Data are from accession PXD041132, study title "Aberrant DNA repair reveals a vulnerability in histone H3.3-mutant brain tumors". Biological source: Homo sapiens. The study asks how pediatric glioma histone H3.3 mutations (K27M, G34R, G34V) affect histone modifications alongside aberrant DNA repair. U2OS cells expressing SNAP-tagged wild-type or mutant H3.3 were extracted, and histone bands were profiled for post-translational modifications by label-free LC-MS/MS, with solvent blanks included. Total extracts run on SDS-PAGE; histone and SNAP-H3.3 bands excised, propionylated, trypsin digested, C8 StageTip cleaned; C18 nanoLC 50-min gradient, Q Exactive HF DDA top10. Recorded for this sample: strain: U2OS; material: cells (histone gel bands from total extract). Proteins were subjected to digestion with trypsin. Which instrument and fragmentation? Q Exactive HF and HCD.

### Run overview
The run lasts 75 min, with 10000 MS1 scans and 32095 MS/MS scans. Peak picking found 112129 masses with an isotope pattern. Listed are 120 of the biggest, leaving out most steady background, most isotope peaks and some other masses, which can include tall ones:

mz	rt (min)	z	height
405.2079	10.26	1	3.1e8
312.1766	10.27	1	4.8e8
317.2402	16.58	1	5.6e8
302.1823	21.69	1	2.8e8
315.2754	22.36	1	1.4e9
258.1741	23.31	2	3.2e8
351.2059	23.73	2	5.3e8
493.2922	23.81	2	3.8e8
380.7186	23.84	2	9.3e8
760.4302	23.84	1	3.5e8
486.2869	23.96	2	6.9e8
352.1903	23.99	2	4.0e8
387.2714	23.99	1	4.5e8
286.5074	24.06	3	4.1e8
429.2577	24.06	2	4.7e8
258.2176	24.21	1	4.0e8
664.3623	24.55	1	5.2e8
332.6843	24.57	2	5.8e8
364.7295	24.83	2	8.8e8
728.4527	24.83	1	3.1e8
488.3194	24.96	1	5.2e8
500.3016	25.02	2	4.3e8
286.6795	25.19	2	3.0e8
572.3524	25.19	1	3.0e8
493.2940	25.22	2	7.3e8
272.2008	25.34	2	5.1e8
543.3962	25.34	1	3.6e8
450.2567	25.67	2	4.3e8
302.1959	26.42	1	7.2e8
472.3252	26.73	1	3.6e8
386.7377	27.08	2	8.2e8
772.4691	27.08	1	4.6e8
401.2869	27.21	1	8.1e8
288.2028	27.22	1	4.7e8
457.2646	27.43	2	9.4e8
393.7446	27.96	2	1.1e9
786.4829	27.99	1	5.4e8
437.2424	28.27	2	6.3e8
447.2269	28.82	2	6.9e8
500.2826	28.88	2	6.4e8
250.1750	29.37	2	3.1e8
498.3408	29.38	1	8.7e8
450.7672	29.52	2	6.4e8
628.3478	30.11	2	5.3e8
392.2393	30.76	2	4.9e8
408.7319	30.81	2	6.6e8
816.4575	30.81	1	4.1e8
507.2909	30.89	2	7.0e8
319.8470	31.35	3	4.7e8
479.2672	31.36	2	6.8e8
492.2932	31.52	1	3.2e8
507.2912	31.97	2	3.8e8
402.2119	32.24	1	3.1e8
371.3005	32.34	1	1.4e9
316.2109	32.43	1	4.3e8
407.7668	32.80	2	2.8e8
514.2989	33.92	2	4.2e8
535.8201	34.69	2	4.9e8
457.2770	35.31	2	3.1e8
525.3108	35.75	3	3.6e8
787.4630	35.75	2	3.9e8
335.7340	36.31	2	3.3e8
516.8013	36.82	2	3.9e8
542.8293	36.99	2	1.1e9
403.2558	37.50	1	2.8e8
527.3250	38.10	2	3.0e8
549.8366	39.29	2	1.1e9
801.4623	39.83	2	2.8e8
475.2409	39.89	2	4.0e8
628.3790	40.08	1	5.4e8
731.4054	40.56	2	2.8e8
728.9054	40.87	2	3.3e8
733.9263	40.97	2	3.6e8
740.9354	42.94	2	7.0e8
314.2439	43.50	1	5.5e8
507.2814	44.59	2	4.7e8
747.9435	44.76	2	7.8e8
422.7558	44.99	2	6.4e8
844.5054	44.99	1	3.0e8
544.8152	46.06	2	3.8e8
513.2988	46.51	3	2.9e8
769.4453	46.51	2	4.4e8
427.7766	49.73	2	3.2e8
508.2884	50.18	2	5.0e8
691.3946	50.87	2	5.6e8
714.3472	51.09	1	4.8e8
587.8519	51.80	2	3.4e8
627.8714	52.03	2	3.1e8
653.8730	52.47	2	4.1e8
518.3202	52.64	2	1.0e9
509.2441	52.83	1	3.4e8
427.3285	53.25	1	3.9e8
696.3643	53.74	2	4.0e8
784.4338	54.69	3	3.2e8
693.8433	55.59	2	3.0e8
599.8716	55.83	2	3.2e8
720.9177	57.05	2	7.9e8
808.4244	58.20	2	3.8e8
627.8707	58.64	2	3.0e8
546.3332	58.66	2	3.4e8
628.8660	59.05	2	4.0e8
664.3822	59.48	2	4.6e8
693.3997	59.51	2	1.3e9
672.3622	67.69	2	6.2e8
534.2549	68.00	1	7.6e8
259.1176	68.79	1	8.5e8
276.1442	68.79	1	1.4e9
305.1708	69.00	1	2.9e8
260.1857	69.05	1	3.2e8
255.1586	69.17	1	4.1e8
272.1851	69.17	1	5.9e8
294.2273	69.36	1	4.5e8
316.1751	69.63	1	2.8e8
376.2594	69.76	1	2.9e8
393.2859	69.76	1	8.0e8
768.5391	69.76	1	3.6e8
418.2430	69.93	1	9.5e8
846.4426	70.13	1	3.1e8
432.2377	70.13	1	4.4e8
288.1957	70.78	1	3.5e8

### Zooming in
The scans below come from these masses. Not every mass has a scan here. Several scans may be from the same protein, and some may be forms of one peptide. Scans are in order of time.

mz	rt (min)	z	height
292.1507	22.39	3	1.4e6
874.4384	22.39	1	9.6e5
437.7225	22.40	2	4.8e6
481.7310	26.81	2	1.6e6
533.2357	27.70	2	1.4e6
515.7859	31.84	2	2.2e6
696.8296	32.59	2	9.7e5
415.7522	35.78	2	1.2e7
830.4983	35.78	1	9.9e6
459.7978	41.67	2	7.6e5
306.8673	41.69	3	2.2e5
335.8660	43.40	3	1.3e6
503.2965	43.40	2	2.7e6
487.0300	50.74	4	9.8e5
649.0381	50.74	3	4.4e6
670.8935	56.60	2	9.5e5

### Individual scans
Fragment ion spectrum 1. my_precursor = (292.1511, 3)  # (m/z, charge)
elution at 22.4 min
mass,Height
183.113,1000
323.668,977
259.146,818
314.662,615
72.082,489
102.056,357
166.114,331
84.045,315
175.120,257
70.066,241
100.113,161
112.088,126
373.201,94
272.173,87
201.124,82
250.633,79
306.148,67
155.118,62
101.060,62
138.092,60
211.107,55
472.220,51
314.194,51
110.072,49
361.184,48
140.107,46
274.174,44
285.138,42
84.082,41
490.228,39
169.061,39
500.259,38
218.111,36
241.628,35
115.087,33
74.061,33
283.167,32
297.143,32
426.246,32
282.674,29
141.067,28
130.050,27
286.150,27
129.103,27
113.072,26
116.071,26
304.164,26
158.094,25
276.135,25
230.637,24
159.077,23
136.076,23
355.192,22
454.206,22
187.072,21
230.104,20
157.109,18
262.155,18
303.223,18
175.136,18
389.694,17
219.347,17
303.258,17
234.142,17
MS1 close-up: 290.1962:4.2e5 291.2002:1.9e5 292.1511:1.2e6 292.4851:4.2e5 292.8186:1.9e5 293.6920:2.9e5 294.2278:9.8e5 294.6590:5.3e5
Fragment matches: 175.12 = y1 +R, 166.11 = y2 2+ +R, 230.64 = y3 2+ +E, 259.15 = y4 2+ +G, 323.67 = y5 2+ +E, 373.20 = y6 2+ +V, 157.11 = y1-H2O, 158.09 = y1-NH3, 314.19 = y2-NH3, 500.26 = y4-NH3, 250.63 = y4-NH3 2+, 314.66 = y5-H2O 2+, 211.11 = b2-H2O, 102.06 = a1, 201.12 = a2, 286.15 = precursor-H2O 3+, 159.08 = internal-EG-CO, 169.06 = internal-EG-H2O, 187.07 = internal-EG, 472.22 = internal-EGER, 72.08 = immonium V, 84.05 = immonium E-H2O, 112.09 = immonium R-NH3
Assignment: EVEGERR (99%)
From: Isoform 2 of Tropomyosin alpha-3 chain (TPM3, P06753-2) (or a close relative)

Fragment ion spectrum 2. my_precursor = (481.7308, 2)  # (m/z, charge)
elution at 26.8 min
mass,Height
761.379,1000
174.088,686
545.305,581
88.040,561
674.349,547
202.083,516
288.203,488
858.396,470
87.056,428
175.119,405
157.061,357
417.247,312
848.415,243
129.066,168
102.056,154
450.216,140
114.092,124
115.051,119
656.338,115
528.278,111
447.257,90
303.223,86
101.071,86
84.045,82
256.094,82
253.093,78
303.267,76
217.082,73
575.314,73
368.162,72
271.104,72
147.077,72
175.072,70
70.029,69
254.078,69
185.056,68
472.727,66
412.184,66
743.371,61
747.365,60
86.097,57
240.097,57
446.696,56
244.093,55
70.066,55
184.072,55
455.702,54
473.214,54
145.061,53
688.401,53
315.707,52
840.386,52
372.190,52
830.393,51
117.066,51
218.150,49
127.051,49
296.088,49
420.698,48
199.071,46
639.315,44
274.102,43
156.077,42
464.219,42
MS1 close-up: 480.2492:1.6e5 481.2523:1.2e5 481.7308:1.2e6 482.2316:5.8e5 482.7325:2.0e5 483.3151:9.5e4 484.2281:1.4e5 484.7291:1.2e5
Fragment matches: 175.12 = y1 +R, 288.20 = y2 +L, 417.25 = y3 +E, 545.31 = y4 +Q, 674.35 = y5 +E, 761.38 = y6 +S, 848.42 = y7 +S, 202.08 = b2 +NS, 528.28 = y4-NH3, 656.34 = y5-H2O, 743.37 = y6-H2O, 372.19 = y6-H2O 2+, 830.39 = y7-H2O, 184.07 = b2-H2O, 185.06 = b2-NH3, 271.10 = b3-H2O, 87.06 = a1, 174.09 = a2, 472.73 = precursor-H2O 2+, 473.21 = precursor-NH3 2+, 147.08 = internal-SS-CO, 157.06 = internal-SS-H2O, 175.07 = internal-SS, 199.07 = internal-SE-H2O, 217.08 = internal-SE, 84.05 = immonium E-H2O, 86.10 = immonium L/I, 101.07 = immonium Q, 102.06 = immonium E
Assignment: NSSEQELR (99%)
From: Endophilin-B1 (SH3GLB1, Q9Y371)

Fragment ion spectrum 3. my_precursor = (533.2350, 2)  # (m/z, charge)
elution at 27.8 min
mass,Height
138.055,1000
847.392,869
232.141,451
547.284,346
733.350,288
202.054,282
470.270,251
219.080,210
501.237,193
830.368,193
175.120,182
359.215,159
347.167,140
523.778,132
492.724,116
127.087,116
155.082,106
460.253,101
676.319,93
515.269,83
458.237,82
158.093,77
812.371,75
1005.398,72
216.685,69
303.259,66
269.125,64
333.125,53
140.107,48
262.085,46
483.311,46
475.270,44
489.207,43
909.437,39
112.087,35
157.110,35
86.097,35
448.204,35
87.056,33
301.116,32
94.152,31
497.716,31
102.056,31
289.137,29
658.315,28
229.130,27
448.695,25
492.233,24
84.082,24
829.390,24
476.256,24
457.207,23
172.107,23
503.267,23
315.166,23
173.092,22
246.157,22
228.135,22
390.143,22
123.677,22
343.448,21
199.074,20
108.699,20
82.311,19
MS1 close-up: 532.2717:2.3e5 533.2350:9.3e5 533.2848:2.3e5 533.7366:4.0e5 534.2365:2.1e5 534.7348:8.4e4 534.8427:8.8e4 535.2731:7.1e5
Fragment matches: 175.12 = y1 +R, 232.14 = y2 +G, 347.17 = y3 +D, 460.25 = y4 +L, 547.28 = y5 +S, 676.32 = y6 +E, 733.35 = y7 +G, 847.39 = y8 +N, 497.72 = y9 2+ +M[Oxidation], 219.08 = b2 +AM[Oxidation], 333.13 = b3 +N, 390.14 = b4 +G, 157.11 = y1-H2O, 158.09 = y1-NH3, 658.32 = y6-H2O, 829.39 = y8-H2O, 830.37 = y8-NH3, 489.21 = y9-NH3 2+, 155.08 = b2-CH4SO, 269.13 = b3-CH4SO, 501.24 = precursor-CH4SO 2+, 262.09 = internal-M[Oxidation]N, 301.12 = internal-NGE, 86.10 = immonium L/I, 87.06 = immonium N, 102.06 = immonium E, 112.09 = immonium R-NH3
Assignment: AM[Oxidation]NGESLDGR (99%)
From: RNA-binding protein 3 (RBM3, P98179)

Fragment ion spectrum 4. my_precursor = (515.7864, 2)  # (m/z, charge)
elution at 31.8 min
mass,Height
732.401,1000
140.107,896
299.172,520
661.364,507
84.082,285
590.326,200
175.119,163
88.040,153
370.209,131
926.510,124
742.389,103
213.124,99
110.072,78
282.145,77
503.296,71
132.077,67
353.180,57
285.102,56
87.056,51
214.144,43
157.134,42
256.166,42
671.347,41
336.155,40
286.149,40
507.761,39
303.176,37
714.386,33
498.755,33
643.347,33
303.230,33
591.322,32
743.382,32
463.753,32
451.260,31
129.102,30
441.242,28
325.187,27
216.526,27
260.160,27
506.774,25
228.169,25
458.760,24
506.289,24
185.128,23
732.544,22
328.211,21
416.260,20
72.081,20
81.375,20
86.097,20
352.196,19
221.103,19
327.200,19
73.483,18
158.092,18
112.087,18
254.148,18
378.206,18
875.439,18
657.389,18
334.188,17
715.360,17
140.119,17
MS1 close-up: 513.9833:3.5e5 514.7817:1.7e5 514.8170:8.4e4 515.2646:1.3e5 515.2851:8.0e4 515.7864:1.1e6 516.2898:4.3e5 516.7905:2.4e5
Fragment matches: 175.12 = y1 +R, 303.18 = y2 +Q, 416.26 = y3 +I, 503.30 = y4 +S, 590.33 = y5 +S, 661.36 = y6 +A, 732.40 = y7 +A, 458.76 = y8 2+ +K[Propionyl], 299.17 = b2 +NK[Propionyl], 370.21 = b3 +A, 441.24 = b4 +A, 158.09 = y1-NH3, 286.15 = y2-NH3, 643.35 = y6-H2O, 714.39 = y7-H2O, 282.15 = b2-NH3, 352.20 = b3-H2O, 353.18 = b3-NH3, 87.06 = a1, 228.17 = internal-K[Propionyl]A-CO, 256.17 = internal-K[Propionyl]A, 327.20 = internal-K[Propionyl]AA, 86.10 = immonium L/I, 112.09 = immonium R-NH3
Assignment: NK[Propionyl]AASSIQR (90%)
From: Dol-P-Glc:Glc(2)Man(9)GlcNAc(2)-PP-Dol alpha-1,2-glucosyltransferase (ALG10, Q5BKT4) (or a close relative)

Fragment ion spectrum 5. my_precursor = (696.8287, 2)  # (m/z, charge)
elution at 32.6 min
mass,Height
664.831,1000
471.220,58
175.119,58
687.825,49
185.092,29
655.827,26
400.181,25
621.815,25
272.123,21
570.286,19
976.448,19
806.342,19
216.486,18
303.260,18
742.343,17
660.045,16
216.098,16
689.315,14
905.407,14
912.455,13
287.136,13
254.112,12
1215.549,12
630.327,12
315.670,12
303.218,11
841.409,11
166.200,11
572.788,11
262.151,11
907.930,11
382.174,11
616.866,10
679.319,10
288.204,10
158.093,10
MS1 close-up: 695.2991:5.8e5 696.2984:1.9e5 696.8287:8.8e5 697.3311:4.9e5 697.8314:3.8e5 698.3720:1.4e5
Fragment matches: 175.12 = y1 +R, 262.15 = y2 +S, 185.09 = b2 +[Acetyl]-AA, 272.12 = b3 +S, 400.18 = b4 +Q, 471.22 = b5 +A, 570.29 = b6 +V, 158.09 = y1-NH3, 630.33 = y5-CH4SO, 806.34 = y6-NH3, 905.41 = y7-NH3, 976.45 = y8-NH3, 254.11 = b3-H2O, 382.17 = b4-H2O, 664.83 = precursor-CH4SO 2+, 687.83 = precursor-H2O 2+, 287.14 = internal-ASQ
Assignment: [Acetyl]-AASQAVEEM[Oxidation]RSR (99%)
From: DNA-directed RNA polymerases I and III subunit RPAC1 (POLR1C, O15160)

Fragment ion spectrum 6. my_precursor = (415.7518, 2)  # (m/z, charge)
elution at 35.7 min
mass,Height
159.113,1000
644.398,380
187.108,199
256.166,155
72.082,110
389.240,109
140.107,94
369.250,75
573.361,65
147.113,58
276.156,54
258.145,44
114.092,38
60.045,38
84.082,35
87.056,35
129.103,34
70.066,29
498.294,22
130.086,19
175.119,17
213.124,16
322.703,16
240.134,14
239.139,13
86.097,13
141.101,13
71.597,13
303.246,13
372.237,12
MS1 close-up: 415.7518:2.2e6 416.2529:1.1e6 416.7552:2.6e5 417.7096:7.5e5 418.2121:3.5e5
Fragment matches: 147.11 = y1 +K, 276.16 = y2 +E, 389.24 = y3 +L, 573.36 = y4 +K[Propionyl], 644.40 = y5 +A, 322.70 = y5 2+, 372.24 = y6 2+ +V, 187.11 = b2 +SV, 258.15 = b3 +A, 129.10 = y1-H2O, 130.09 = y1-NH3, 240.13 = b3-H2O, 213.12 = b4-NH3 2+, 60.05 = a1, 159.11 = a2, 256.17 = internal-AK[Propionyl], 369.25 = internal-AK[Propionyl]L, 498.29 = internal-AK[Propionyl]LE, 72.08 = immonium V, 84.08 = immonium K-NH3, 86.10 = immonium L/I
Assignment: SVAK[Propionyl]LEK (90%)
From: Isoform 2 of Tropomyosin alpha-3 chain (TPM3, P06753-2) (or a close relative)

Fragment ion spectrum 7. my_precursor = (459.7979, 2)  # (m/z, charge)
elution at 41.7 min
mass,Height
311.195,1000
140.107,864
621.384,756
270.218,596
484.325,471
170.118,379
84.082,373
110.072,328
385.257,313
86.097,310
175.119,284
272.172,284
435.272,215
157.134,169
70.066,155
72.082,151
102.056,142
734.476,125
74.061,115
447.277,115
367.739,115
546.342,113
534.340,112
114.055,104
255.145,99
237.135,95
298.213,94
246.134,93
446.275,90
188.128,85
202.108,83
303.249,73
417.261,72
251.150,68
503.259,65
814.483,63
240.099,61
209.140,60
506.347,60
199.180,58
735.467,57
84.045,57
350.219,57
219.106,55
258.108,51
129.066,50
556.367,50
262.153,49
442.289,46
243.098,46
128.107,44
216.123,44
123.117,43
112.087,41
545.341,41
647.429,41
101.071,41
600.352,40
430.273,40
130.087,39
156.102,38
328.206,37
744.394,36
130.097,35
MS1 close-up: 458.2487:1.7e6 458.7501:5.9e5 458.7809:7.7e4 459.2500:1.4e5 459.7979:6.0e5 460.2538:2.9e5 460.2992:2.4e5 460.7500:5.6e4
Fragment matches: 175.12 = y1 +R, 272.17 = y2 +P, 385.26 = y3 +I, 484.33 = y4 +V, 621.38 = y5 +H, 311.20 = y5 2+, 367.74 = y6 2+ +L, 298.21 = b2 +K[Propionyl]L, 435.27 = b3 +H, 534.34 = b4 +V, 647.43 = b5 +I, 255.15 = y2-NH3, 417.26 = b3-H2O, 157.13 = a1, 270.22 = a2, 506.35 = a4, 209.14 = internal-HV-CO, 237.14 = internal-HV, 251.15 = internal-LH, 350.22 = internal-LHV, 70.07 = immonium P, 72.08 = immonium V, 86.10 = immonium L/I, 110.07 = immonium H, 112.09 = immonium R-NH3
Assignment: K[Propionyl]LHVIPR (90%)
From: U3 small nucleolar RNA-interacting protein 2 (RRP9, O43818)

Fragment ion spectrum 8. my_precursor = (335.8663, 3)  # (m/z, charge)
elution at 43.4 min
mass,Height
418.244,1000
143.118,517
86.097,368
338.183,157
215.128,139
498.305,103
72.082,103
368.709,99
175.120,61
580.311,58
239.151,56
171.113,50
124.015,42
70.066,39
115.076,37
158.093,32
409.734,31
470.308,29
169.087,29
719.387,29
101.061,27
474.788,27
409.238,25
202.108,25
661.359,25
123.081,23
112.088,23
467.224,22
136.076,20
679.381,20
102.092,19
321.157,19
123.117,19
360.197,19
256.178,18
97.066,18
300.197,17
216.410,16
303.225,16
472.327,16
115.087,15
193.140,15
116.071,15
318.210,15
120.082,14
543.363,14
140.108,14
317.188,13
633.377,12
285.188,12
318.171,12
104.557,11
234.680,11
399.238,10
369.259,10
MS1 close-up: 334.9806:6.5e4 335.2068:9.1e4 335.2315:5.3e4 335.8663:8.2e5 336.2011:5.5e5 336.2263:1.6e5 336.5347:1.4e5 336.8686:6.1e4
Fragment matches: 175.12 = y1 +R, 338.18 = y2 +Y, 467.22 = y3 +E, 580.31 = y4 +L, 368.71 = y5 2+ +R, 418.24 = y6 2+ +V, 474.79 = y7 2+ +L, 171.11 = b2 +GL, 158.09 = y1-NH3, 321.16 = y2-NH3, 719.39 = y5-NH3, 360.20 = y5-NH3 2+, 409.24 = y6-H2O 2+, 409.73 = y6-NH3 2+, 143.12 = a2, 256.18 = internal-VR, 369.26 = internal-LVR, 399.24 = internal-RLE, 498.31 = internal-VRLE, 72.08 = immonium V, 86.10 = immonium L/I, 112.09 = immonium R-NH3, 136.08 = immonium Y
Assignment: GLVRLEYR (99%)
From: DNA repair nuclease/redox regulator APEX1 (APEX1, P27695)

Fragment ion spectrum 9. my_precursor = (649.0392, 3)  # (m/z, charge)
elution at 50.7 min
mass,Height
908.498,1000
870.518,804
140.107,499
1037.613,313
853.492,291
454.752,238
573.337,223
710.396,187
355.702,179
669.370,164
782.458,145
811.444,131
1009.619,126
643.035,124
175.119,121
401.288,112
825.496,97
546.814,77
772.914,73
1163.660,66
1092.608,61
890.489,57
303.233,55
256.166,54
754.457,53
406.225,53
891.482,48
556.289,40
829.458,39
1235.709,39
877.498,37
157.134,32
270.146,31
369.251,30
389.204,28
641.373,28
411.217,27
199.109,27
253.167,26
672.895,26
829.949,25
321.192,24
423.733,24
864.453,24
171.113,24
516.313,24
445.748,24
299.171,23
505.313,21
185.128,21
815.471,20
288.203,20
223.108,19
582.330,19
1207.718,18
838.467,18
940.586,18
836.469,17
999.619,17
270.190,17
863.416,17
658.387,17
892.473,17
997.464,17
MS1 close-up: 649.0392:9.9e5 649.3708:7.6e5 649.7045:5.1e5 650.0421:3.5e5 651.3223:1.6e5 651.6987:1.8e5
Fragment matches: 175.12 = y1 +R, 288.20 = y2 +I, 401.29 = y3 +I, 516.31 = y4 +D, 573.34 = y5 +G, 710.40 = y6 +H, 355.70 = y6 2+, 811.44 = y7 +T, 406.23 = y7 2+, 908.50 = y8 +P, 454.75 = y8 2+, 1092.61 = y9 +K[Propionyl], 546.81 = y9 2+, 1163.66 = y10 +A, 582.33 = y10 2+, 838.47 = y15 2+, 270.19 = b2 +LR, 556.29 = b5 +DNG, 669.37 = b6 +L, 782.46 = b7 +L, 853.49 = b8 +A, 1037.61 = b9 +K[Propionyl], 1235.71 = b11 +PT, 772.91 = b14 2+ +HGD, 829.46 = b15 2+ +I, 890.49 = y8-H2O, 445.75 = y8-H2O 2+, 829.95 = y15-NH3 2+, 253.17 = b2-NH3, 836.47 = b8-NH3, 641.37 = a6, 754.46 = a7, 825.50 = a8, 1009.62 = a9, 1207.72 = a11, 643.04 = precursor-H2O 3+, 157.13 = internal-LA-CO, 171.11 = internal-GL, 185.13 = internal-LA, 199.11 = internal-PT, 256.17 = internal-AK[Propionyl], 369.25 = internal-LAK[Propionyl]
Assignment: LRDNGLLAK[Propionyl]PTHGDIIR (90%)
From: Ornithine aminotransferase, mitochondrial (OAT, P04181)

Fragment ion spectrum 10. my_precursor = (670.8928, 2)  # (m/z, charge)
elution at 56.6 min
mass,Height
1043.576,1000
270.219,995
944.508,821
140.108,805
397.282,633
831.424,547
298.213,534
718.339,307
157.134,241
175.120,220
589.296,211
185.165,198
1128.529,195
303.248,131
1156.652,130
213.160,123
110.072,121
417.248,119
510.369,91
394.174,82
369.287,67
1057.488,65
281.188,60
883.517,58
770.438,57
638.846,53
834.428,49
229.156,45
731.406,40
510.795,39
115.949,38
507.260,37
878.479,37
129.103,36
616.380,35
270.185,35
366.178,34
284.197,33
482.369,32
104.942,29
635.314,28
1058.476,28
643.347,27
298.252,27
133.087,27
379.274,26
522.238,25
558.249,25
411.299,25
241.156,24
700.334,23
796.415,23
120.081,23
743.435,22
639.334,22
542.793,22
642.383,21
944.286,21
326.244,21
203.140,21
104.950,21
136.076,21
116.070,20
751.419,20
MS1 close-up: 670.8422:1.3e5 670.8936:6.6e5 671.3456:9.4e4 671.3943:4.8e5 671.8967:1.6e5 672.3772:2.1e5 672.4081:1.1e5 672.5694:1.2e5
Fragment matches: 175.12 = y1 +R, 417.25 = y3 +LE, 589.30 = y5 +GD, 718.34 = y6 +E, 831.42 = y7 +I, 944.51 = y8 +I, 1043.58 = y9 +V, 1156.65 = y10 +L, 298.21 = b2 +K[Propionyl]L, 397.28 = b3 +V, 510.37 = b4 +I, 700.33 = y6-H2O, 281.19 = b2-NH3, 379.27 = b3-H2O, 157.13 = a1, 270.22 = a2, 369.29 = a3, 482.37 = a4, 185.17 = internal-LV-CO, 213.16 = internal-LV, 326.24 = internal-LVI
Assignment: K[Propionyl]LVIIEGDLER (90%)
From: Isoform 2 of Tropomyosin alpha-3 chain (TPM3, P06753-2) (or a close relative)

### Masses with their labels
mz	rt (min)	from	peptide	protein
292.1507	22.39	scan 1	EVEGERR	TPM3 (or a close relative)
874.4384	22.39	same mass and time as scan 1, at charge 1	EVEGERR	TPM3 (or a close relative)
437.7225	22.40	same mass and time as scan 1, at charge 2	EVEGERR	TPM3 (or a close relative)
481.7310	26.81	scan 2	NSSEQELR	SH3GLB1
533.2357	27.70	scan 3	AM[Oxidation]NGESLDGR	RBM3
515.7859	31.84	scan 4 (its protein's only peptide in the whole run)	NK[Propionyl]AASSIQR	ALG10 (or a close relative) (rests on one peptide)
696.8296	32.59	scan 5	[Acetyl]-AASQAVEEM[Oxidation]RSR	POLR1C
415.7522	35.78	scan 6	SVAK[Propionyl]LEK	TPM3 (or a close relative)
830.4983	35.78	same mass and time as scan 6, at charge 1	SVAK[Propionyl]LEK	TPM3 (or a close relative)
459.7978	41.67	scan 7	K[Propionyl]LHVIPR	RRP9
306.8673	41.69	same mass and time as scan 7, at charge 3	K[Propionyl]LHVIPR	RRP9
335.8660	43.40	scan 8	GLVRLEYR	APEX1
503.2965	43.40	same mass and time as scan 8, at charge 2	GLVRLEYR	APEX1
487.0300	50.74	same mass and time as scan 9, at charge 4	LRDNGLLAK[Propionyl]PTHGDIIR	OAT
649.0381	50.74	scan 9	LRDNGLLAK[Propionyl]PTHGDIIR	OAT
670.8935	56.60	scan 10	K[Propionyl]LVIIEGDLER	TPM3 (or a close relative)

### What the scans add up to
- Scans 1, 6 and 10: 3 peptides of Isoform 2 of Tropomyosin alpha-3 chain (TPM3, P06753-2). These scans cover residues 34-40, 132-142 and 209-215 of its 248 residues. Each could also come from a close relative.